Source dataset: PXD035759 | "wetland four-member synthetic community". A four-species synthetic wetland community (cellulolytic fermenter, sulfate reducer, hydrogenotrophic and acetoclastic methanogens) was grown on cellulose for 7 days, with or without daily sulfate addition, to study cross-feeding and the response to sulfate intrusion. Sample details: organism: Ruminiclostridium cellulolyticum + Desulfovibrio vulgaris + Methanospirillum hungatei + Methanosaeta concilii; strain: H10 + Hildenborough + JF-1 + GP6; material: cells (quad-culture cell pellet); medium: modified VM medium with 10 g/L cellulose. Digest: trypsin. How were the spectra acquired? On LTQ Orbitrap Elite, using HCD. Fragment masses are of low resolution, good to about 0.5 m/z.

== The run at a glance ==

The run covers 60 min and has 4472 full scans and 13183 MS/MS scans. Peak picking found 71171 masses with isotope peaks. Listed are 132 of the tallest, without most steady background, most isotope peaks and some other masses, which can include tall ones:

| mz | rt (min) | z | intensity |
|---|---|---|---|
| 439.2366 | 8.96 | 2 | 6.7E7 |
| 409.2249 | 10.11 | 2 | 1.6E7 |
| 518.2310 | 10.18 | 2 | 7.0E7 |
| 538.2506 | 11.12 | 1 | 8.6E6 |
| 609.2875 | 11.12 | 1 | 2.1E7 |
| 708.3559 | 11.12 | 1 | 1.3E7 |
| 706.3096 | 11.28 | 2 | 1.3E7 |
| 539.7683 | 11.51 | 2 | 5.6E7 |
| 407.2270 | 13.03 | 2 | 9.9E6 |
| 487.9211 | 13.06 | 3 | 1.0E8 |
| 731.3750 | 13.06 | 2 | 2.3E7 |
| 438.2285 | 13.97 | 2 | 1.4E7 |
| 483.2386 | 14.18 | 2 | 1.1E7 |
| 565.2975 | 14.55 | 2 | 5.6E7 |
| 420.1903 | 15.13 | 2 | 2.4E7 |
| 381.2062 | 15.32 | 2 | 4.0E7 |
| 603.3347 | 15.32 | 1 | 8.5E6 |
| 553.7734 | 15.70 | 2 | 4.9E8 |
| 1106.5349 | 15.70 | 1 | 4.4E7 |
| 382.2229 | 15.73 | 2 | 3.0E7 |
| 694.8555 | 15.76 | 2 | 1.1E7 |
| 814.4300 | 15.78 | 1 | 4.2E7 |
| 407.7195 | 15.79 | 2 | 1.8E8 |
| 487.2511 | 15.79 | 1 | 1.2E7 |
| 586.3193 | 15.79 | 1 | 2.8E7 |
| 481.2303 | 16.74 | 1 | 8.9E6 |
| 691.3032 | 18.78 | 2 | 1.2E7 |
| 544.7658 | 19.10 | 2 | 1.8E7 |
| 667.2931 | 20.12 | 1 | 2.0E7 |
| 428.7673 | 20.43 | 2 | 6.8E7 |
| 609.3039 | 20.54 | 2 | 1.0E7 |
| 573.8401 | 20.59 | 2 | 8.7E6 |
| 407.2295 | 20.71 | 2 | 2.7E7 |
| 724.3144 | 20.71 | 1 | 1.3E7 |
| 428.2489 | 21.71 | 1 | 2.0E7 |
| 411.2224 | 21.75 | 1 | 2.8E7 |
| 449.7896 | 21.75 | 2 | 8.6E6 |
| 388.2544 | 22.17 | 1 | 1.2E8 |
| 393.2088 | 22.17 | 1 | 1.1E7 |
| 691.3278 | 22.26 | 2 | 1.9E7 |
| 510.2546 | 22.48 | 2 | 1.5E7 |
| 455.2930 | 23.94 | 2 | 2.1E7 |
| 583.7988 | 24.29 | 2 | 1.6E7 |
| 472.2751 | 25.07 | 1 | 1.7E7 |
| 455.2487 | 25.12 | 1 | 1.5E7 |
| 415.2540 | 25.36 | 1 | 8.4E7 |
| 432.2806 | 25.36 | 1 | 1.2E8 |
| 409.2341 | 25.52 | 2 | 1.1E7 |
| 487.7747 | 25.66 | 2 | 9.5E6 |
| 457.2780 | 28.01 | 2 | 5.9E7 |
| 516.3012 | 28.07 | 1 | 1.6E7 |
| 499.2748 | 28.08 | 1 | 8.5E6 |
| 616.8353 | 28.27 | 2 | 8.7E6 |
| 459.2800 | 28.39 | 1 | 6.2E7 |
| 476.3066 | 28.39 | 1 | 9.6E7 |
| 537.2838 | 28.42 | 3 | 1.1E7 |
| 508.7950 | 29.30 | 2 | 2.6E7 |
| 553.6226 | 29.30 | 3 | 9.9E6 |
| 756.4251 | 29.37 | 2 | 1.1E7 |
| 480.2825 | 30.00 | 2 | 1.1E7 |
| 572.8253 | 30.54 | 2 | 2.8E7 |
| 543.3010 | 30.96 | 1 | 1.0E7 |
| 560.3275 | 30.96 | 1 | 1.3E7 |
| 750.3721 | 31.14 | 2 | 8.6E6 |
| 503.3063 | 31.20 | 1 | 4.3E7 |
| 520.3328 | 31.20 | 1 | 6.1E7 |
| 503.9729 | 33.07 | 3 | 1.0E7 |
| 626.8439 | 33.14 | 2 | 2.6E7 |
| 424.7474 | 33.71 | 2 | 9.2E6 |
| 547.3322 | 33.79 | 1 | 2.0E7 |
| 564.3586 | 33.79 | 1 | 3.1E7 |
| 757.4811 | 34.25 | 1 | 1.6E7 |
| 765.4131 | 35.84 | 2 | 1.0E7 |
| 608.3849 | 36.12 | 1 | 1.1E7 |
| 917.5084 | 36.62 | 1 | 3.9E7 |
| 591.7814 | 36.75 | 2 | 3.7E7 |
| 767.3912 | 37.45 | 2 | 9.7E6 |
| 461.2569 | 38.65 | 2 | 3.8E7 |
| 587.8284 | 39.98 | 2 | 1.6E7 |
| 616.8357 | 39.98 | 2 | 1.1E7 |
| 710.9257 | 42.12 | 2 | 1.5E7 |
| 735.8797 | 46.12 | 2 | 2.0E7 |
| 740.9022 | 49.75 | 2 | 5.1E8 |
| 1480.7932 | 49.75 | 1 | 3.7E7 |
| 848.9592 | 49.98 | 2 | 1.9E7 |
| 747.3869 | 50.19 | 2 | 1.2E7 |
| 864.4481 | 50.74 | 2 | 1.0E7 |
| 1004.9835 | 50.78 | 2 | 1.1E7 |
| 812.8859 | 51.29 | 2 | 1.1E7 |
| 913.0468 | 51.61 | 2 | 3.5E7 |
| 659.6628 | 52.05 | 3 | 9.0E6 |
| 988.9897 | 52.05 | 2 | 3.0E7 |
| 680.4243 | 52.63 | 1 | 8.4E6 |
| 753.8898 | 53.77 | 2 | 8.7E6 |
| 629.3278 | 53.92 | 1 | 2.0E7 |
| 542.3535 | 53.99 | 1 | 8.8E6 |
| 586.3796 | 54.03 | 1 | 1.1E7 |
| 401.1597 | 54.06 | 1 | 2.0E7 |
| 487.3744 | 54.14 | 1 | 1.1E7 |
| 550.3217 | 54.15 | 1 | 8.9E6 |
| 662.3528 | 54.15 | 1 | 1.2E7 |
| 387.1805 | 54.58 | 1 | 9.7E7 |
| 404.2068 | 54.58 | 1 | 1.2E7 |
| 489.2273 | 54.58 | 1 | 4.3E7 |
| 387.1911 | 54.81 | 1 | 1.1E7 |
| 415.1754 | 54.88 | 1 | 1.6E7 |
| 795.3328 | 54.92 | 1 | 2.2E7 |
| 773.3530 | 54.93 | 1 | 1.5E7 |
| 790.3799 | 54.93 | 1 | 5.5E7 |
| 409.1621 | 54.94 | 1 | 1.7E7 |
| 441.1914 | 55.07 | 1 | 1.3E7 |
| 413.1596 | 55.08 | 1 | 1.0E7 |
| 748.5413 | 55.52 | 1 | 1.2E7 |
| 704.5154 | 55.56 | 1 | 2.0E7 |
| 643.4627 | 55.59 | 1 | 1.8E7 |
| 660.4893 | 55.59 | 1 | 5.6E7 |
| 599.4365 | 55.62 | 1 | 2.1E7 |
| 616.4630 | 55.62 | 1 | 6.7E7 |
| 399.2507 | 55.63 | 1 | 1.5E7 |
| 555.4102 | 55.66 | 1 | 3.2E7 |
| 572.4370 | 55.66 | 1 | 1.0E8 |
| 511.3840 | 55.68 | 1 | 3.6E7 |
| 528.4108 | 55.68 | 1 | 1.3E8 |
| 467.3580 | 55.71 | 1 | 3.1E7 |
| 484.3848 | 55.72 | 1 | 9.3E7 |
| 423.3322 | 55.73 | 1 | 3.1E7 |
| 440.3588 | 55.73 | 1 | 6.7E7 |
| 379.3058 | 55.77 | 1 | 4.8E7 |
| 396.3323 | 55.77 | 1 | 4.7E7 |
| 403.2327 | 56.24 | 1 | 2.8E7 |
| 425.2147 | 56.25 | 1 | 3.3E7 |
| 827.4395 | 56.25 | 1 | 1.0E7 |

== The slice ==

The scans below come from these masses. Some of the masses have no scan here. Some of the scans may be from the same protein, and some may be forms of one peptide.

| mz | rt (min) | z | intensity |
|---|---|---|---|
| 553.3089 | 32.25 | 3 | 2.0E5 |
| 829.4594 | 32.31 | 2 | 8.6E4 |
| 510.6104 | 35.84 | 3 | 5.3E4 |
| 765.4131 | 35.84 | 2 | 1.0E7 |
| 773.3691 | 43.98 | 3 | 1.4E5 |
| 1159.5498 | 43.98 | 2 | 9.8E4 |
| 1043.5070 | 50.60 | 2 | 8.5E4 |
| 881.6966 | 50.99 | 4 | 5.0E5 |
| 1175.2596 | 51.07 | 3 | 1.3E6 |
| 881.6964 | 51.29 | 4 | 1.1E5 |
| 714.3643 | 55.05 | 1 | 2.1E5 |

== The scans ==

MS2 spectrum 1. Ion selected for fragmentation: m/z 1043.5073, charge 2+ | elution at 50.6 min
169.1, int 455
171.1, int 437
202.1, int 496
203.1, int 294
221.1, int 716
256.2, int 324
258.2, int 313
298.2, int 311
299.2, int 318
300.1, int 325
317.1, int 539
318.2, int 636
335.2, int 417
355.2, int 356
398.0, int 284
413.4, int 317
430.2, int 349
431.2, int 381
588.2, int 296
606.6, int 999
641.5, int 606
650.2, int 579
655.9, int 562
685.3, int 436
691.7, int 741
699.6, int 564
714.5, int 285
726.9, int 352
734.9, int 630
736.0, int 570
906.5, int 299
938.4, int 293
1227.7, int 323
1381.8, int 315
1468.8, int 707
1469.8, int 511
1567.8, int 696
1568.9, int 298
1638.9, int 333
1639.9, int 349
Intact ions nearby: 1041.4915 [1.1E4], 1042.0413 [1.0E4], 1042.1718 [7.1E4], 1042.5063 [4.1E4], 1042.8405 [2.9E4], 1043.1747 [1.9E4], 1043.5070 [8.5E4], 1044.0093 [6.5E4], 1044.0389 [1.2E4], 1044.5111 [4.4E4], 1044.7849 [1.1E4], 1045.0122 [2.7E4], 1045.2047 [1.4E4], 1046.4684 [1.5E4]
Putative IDs: {"AVSPAVTNADHYLEVALNSD": "fairly confident, 90%"}
Protein: Cellulosome anchoring protein cohesin region (Ccel_0728, B8I7V0)
Assignments: 171.1 -> b2 | 221.1 -> y2 | 258.2 -> b3 | 318.2 -> y3-NH3 | 335.2 -> y3 | 355.2 -> b4 | 734.9 -> b14++ | 1468.8 -> b14 | 1469.8 -> b14 isotope | 1567.8 -> b15 | 1568.9 -> b15 isotope | 1638.9 -> b16 | 1639.9 -> b16 isotope

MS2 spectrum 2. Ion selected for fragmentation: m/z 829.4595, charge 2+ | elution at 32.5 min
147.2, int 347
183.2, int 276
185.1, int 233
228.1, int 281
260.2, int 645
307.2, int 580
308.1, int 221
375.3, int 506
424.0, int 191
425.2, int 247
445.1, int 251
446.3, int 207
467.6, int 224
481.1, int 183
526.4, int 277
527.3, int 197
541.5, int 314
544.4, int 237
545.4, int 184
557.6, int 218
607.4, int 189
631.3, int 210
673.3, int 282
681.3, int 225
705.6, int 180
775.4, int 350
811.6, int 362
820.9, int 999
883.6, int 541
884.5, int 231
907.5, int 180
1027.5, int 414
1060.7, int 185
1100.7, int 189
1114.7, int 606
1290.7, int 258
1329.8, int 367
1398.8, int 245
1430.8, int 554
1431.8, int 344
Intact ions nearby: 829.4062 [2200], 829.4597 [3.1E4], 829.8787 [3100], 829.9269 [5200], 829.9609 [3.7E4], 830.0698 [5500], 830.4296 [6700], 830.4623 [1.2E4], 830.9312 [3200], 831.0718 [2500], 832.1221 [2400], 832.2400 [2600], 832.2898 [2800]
Putative IDs: {"KVTNTSGSPINLADLK": "confident, 99%"}
Protein: Cellulosome anchoring protein cohesin region (Ccel_0728, B8I7V0)
Assignments: 147.2 -> y1 | 228.1 -> b2 | 260.2 -> y2 | 375.3 -> y3 | 425.2 -> b4-H2O | 526.4 -> b5-H2O | 544.4 -> b5 | 631.3 -> b6 | 673.3 -> y6 | 775.4 -> b8 | 820.9 -> prec-H2O++ | 883.6 -> y8 | 884.5 -> y8 isotope | 1027.5 -> y10 | 1114.7 -> y11 | 1329.8 -> y13 | 1398.8 -> b14 | 1430.8 -> y14 | 1431.8 -> y14 isotope

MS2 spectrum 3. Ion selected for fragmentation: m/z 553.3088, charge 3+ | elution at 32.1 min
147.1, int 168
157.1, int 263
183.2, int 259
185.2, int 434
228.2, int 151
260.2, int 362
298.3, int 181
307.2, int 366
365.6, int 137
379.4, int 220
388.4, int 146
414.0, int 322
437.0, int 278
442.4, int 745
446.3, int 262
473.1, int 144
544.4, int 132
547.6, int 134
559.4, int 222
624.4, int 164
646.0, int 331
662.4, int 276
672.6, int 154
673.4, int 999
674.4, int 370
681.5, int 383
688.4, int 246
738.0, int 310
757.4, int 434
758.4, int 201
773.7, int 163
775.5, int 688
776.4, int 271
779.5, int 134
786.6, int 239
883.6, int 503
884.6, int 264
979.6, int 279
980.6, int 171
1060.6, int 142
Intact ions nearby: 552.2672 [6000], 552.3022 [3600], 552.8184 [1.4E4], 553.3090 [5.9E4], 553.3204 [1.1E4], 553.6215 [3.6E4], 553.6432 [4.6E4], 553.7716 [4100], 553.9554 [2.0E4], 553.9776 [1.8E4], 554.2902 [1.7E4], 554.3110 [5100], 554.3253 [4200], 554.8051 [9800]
Same neutral mass as scan 2, in a different charge state and at about the same time. Recurring here: that scan's b2, b5, b8, y1, y2, y6 and y8.
Putative IDs: {"KVTNTSGSPINLADLK": "confident, 99%"}
Protein: Cellulosome anchoring protein cohesin region (Ccel_0728, B8I7V0)
Assignments: 147.1 -> y1 | 228.2 -> b2 | 260.2 -> y2 | 379.4 -> b8-H2O++ | 388.4 -> b8++ | 437.0 -> b9++ | 442.4 -> y8++ | 446.3 -> y4 | 544.4 -> b5 | 547.6 -> prec-H2O+++ | 559.4 -> y5 | 673.4 -> y6 | 674.4 -> y6 isotope | 688.4 -> b7 | 775.5 -> b8 | 776.4 -> b8 isotope | 786.6 -> y7 | 883.6 -> y8 | 884.6 -> y8 isotope

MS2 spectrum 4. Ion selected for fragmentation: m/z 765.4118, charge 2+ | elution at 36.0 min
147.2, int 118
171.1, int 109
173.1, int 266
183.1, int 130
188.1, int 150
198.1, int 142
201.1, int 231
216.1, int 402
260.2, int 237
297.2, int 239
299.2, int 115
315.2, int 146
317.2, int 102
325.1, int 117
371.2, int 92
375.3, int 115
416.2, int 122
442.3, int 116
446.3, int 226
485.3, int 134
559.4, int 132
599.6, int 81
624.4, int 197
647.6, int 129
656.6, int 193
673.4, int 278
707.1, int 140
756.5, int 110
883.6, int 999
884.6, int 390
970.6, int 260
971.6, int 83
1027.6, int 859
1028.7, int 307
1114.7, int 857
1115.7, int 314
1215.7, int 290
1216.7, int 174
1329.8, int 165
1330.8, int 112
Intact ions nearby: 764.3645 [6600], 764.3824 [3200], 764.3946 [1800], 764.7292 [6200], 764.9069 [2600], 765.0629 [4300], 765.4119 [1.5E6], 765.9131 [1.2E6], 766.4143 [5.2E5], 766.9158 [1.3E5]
Relative to scan 2, this peptide measures about 128.10 Da lighter. The peaks in common include that scan's y1, y2, y3, y6, y8, y10, y11 and y13. Moved by the same mass: scan 2's b5 to 416.2 (b4 here).
Putative IDs: {"VTNTSGSPINLADLK": "confident, 99%"}
Protein: Cellulosome anchoring protein cohesin region (Ccel_0728, B8I7V0)
Assignments: 147.2 -> y1 | 173.1 -> a2 | 183.1 -> b2-H2O | 201.1 -> b2 | 260.2 -> y2 | 297.2 -> b3-H2O | 315.2 -> b3 | 375.3 -> y3 | 416.2 -> b4 | 442.3 -> y8++ | 446.3 -> y4 | 485.3 -> b5-H2O | 559.4 -> y5 | 599.6 -> y12-H2O++ | 673.4 -> y6 | 707.1 -> y14-H2O++ | 756.5 -> prec-H2O++ | 883.6 -> y8 | 884.6 -> y8 isotope | 970.6 -> y9 | 1027.6 -> y10 | 1028.7 -> y10 isotope | 1114.7 -> y11 | 1115.7 -> y11 isotope | 1215.7 -> y12 | 1216.7 -> y12 isotope | 1329.8 -> y13 | 1330.8 -> y13 isotope

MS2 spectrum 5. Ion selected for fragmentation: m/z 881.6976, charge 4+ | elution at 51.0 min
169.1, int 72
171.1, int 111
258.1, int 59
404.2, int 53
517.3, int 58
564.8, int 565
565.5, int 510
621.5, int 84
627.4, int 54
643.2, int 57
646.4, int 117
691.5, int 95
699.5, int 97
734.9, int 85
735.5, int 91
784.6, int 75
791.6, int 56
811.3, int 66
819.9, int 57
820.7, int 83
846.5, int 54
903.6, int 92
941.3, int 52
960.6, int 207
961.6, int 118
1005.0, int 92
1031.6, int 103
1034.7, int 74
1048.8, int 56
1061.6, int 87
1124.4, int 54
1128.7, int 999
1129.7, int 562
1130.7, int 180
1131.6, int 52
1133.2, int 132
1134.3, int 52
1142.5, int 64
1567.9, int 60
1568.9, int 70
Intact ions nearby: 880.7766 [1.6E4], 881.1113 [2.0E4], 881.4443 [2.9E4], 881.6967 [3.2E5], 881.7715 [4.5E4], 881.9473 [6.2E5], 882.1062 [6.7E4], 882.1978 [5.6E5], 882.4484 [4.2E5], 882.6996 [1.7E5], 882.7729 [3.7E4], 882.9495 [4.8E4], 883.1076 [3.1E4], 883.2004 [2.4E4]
Relative to scan 1, the neutral mass is about 1437.76 Da heavier. Shared peaks include scan 1's b2, b14++ and b15.
Putative IDs: {"AVSPAVTNADHYLEVALNSDAGSLPAGGSIEIQTR": "fairly confident, 90%"}
Protein: Cellulosome anchoring protein cohesin region (Ccel_0728, B8I7V0)
Assignments: 171.1 -> b2 | 404.2 -> y3 | 517.3 -> y4 | 564.8 -> y11++ | 621.5 -> y12++ | 646.4 -> y5 | 734.9 -> b14++ | 784.6 -> b15++ | 819.9 -> b16++ | 846.5 -> y7 | 903.6 -> y8 | 960.6 -> y9 | 961.6 -> y9 isotope | 1031.6 -> y10 | 1034.7 -> b20++ | 1128.7 -> y11 | 1129.7 -> y11 isotope | 1133.2 -> b23-H2O++ | 1142.5 -> b23++ | 1567.9 -> b15 | 1568.9 -> b15 isotope

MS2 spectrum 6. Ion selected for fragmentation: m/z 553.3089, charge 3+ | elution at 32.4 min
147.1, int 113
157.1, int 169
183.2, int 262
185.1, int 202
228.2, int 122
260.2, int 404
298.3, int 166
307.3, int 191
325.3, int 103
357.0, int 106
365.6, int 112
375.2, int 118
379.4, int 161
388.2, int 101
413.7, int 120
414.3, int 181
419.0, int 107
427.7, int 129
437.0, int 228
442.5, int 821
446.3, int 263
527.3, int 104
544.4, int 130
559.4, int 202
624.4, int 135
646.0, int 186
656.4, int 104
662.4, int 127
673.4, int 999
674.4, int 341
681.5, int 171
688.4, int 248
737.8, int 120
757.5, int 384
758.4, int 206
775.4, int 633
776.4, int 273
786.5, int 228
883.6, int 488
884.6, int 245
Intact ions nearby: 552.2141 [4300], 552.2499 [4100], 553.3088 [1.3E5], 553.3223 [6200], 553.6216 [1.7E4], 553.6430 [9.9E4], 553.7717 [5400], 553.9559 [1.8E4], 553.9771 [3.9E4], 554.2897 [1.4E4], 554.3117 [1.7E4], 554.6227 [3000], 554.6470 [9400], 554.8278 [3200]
The same precursor as scan 3 and at about the same time. Recurring here: scan 3's y1, y2, y4, y5, y6, y7, y8 and y8++.
Putative IDs: {"KVTNTSGSPINLADLK": "confident, 99%"}
Protein: Cellulosome anchoring protein cohesin region (Ccel_0728, B8I7V0)
Assignments: 147.1 -> y1 | 228.2 -> b2 | 260.2 -> y2 | 375.2 -> y3 | 379.4 -> b8-H2O++ | 388.2 -> b8++ | 437.0 -> b9++ | 442.5 -> y8++ | 446.3 -> y4 | 527.3 -> b5-NH3 | 544.4 -> b5 | 559.4 -> y5 | 656.4 -> y6-NH3 or y13-H2O++ | 673.4 -> y6 | 674.4 -> y6 isotope | 688.4 -> b7 | 757.5 -> b8-H2O | 758.4 -> b8-H2O isotope | 775.4 -> b8 | 776.4 -> b8 isotope | 786.5 -> y7 | 883.6 -> y8 | 884.6 -> y8 isotope

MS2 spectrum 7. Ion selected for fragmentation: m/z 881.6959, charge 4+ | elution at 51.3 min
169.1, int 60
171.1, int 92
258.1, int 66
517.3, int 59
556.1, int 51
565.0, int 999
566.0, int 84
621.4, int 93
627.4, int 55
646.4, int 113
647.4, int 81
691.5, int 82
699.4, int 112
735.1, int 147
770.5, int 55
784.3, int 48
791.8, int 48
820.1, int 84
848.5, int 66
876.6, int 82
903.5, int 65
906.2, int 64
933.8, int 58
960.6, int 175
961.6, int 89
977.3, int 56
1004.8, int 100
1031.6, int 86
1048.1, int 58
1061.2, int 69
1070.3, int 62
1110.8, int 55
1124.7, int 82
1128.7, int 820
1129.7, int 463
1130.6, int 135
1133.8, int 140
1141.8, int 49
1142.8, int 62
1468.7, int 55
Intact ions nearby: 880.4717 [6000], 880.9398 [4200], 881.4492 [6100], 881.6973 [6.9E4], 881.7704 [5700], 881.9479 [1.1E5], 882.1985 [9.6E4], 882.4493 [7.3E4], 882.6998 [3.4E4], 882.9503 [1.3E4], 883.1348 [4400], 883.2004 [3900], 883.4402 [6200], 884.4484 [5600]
Same precursor as scan 5 and at about the same time. The peaks in common include that scan's y4, y5, y8, y9, y10, y11, y11++ and y12++.
Putative IDs: {"AVSPAVTNADHYLEVALNSDAGSLPAGGSIEIQTR": "fairly confident, 90%"}
Protein: Cellulosome anchoring protein cohesin region (Ccel_0728, B8I7V0)
Assignments: 171.1 -> b2 | 517.3 -> y4 | 565.0 -> y11++ | 621.4 -> y12++ | 646.4 -> y5 | 735.1 -> b14++ | 784.3 -> b15++ | 820.1 -> b16++ | 876.6 -> b17++ | 903.5 -> y8 | 933.8 -> b18++ | 960.6 -> y9 | 961.6 -> y9 isotope | 977.3 -> b19++ | 1031.6 -> y10 | 1061.2 -> b21-H2O++ | 1070.3 -> b21++ | 1110.8 -> y11-H2O | 1128.7 -> y11 | 1129.7 -> y11 isotope | 1468.7 -> b14

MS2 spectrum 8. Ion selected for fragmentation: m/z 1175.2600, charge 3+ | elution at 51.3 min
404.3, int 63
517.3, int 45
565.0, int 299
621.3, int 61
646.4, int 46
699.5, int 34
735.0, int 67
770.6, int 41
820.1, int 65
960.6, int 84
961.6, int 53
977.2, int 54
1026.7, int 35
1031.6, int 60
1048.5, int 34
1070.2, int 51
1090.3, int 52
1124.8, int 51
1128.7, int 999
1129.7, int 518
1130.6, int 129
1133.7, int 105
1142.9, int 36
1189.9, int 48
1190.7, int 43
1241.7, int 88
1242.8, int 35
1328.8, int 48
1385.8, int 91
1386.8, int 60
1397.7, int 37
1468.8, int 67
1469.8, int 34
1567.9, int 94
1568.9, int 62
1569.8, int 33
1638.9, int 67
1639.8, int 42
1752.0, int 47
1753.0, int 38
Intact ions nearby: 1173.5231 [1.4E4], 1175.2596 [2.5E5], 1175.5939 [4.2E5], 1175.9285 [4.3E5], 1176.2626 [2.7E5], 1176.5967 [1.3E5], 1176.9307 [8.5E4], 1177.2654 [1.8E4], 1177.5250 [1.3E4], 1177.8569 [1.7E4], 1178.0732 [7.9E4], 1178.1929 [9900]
Same neutral mass as scan 5, at another charge and at about the same time. Recurring here: scan 5's y3, y4, y5, y9, y10, y11, y11++ and y12++.
Putative IDs: {"AVSPAVTNADHYLEVALNSDAGSLPAGGSIEIQTR": "fairly confident, 90%"}
Protein: Cellulosome anchoring protein cohesin region (Ccel_0728, B8I7V0)
Assignments: 404.3 -> y3 | 517.3 -> y4 | 565.0 -> y11++ | 621.3 -> y12++ | 646.4 -> y5 | 735.0 -> b14++ | 820.1 -> b16++ | 960.6 -> y9 | 961.6 -> y9 isotope | 977.2 -> b19++ | 1031.6 -> y10 | 1070.2 -> b21++ | 1128.7 -> y11 | 1129.7 -> y11 isotope | 1241.7 -> y12 | 1242.8 -> y12 isotope | 1328.8 -> y13 | 1385.8 -> y14 | 1386.8 -> y14 isotope | 1468.8 -> b14 | 1469.8 -> b14 isotope | 1567.9 -> b15 | 1568.9 -> b15 isotope | 1638.9 -> b16 | 1639.8 -> b16 isotope | 1752.0 -> b17 | 1753.0 -> b17 isotope

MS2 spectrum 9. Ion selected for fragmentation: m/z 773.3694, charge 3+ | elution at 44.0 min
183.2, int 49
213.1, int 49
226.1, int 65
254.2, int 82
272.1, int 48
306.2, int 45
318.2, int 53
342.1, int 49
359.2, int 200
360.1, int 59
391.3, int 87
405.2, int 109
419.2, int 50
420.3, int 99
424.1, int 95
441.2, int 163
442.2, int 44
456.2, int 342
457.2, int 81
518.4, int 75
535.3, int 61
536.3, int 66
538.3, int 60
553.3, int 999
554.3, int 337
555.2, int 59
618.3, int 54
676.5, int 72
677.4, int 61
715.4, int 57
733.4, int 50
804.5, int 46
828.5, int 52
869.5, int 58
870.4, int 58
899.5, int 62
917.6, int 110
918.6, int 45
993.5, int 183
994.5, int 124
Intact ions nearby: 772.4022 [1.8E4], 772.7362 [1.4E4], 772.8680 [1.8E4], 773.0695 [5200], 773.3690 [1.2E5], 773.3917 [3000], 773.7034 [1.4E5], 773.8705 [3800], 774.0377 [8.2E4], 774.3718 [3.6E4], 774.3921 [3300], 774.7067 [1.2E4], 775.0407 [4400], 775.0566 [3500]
Putative IDs: {"ISAFVGGTLAYGSTPDGGNPPPQD": "fairly confident, 90%"}
Protein: Cellulosome anchoring protein cohesin region (Ccel_0728, B8I7V0)
Assignments: 183.2 -> b2-H2O | 254.2 -> b3-H2O | 272.1 -> b3 | 342.1 -> y3-NH3 | 359.2 -> y3 | 360.1 -> y3 isotope | 391.3 -> a4 | 419.2 -> b4 | 456.2 -> y4 | 457.2 -> y4 isotope | 518.4 -> b5 | 535.3 -> y5-H2O | 536.3 -> y5-NH3 | 553.3 -> y5 | 554.3 -> y5 isotope | 715.4 -> b8-H2O | 733.4 -> b8 | 828.5 -> b9-H2O | 899.5 -> b10-H2O | 917.6 -> b10 | 918.6 -> b10 isotope | 993.5 -> y10 | 994.5 -> y10 isotope

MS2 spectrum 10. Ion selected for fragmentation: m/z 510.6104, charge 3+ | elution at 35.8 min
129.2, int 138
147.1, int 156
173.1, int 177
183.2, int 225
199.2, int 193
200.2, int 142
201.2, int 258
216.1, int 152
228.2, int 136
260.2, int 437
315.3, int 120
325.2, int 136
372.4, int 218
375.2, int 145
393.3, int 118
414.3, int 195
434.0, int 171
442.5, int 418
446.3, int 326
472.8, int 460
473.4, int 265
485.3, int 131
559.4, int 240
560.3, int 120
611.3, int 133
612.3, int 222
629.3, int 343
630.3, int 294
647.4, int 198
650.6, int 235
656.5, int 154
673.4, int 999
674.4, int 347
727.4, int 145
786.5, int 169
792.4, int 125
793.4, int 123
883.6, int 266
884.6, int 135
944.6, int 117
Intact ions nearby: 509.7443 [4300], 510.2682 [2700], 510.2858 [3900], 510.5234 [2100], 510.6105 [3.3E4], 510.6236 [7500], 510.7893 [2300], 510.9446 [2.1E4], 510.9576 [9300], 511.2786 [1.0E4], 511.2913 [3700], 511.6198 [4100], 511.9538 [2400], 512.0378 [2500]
Same neutral mass as scan 4, at another charge and at about the same time. The peaks in common include scan 4's y1, y2, y3, y4, y5, y6, y8 and y8++.
Putative IDs: {"VTNTSGSPINLADLK": "confident, 99%"}
Protein: Cellulosome anchoring protein cohesin region (Ccel_0728, B8I7V0)
Assignments: 129.2 -> y1-H2O | 147.1 -> y1 | 173.1 -> a2 | 183.2 -> b2-H2O | 201.2 -> b2 | 260.2 -> y2 | 315.3 -> b3 or b7-H2O++ | 375.2 -> y3 | 442.5 -> y8++ | 446.3 -> y4 | 559.4 -> y5 | 629.3 -> b7-H2O | 647.4 -> b7 | 656.5 -> y13-H2O++ or y6-NH3 | 673.4 -> y6 | 674.4 -> y6 isotope | 786.5 -> y7 | 883.6 -> y8 | 884.6 -> y8 isotope

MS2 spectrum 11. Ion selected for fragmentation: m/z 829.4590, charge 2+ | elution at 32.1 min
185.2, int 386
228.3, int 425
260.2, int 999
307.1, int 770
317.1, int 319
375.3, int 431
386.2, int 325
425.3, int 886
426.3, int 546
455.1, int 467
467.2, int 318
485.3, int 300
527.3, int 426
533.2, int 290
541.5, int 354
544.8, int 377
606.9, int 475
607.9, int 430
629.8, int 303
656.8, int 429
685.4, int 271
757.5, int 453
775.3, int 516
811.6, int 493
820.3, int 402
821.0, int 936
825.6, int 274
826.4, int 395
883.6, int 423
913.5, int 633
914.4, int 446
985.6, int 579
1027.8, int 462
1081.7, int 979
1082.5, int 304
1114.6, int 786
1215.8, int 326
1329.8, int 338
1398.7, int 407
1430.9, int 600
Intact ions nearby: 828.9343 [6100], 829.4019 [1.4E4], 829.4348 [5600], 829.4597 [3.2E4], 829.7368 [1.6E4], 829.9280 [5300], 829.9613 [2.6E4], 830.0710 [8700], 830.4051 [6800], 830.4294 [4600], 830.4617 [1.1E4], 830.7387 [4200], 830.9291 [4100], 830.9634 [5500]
The same precursor as scan 2 and at about the same time. The peaks in common include scan 2's b14, y2, y3, y8, y10, y11, y13 and y14.
Putative IDs: {"KVTNTSGSPINLADLK": "confident, 99%"}
Protein: Cellulosome anchoring protein cohesin region (Ccel_0728, B8I7V0)
Assignments: 228.3 -> b2 | 260.2 -> y2 | 375.3 -> y3 | 425.3 -> b4-H2O | 527.3 -> b5-NH3 | 606.9 -> b12++ | 757.5 -> b8-H2O | 775.3 -> b8 | 820.3 -> prec-H2O++ | 883.6 -> y8 | 985.6 -> b10 | 1027.8 -> y10 | 1081.7 -> b11-H2O | 1082.5 -> b11-H2O isotope | 1114.6 -> y11 | 1215.8 -> y12 | 1329.8 -> y13 | 1398.7 -> b14 | 1430.9 -> y14

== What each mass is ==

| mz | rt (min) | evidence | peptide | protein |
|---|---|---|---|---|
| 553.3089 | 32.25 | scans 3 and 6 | KVTNTSGSPINLADLK | Cellulosome anchoring protein cohesin region (B8I7V0) |
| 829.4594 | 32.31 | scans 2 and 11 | KVTNTSGSPINLADLK | Cellulosome anchoring protein cohesin region (B8I7V0) |
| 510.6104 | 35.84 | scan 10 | VTNTSGSPINLADLK | Cellulosome anchoring protein cohesin region (B8I7V0) |
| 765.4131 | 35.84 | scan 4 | VTNTSGSPINLADLK | Cellulosome anchoring protein cohesin region (B8I7V0) |
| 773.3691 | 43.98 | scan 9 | ISAFVGGTLAYGSTPDGGNPPPQD | Cellulosome anchoring protein cohesin region (B8I7V0) |
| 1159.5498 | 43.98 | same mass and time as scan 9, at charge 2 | ISAFVGGTLAYGSTPDGGNPPPQD | Cellulosome anchoring protein cohesin region (B8I7V0) |
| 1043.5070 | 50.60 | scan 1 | AVSPAVTNADHYLEVALNSD | Cellulosome anchoring protein cohesin region (B8I7V0) |
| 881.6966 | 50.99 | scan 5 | AVSPAVTNADHYLEVALNSDAGSLPAGGSIEIQTR | Cellulosome anchoring protein cohesin region (B8I7V0) |
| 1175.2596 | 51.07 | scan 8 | AVSPAVTNADHYLEVALNSDAGSLPAGGSIEIQTR | Cellulosome anchoring protein cohesin region (B8I7V0) |
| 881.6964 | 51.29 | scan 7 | AVSPAVTNADHYLEVALNSDAGSLPAGGSIEIQTR | Cellulosome anchoring protein cohesin region (B8I7V0) |
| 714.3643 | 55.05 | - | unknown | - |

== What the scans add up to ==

- Scans 1, 2, 3, 4, 5, 6, 7, 8, 9, 10 and 11: 5 peptides of Cellulosome anchoring protein cohesin region (Ccel_0728, B8I7V0). These scans cover residues 54-69, 110-144 and 173-196 of its 1546 residues.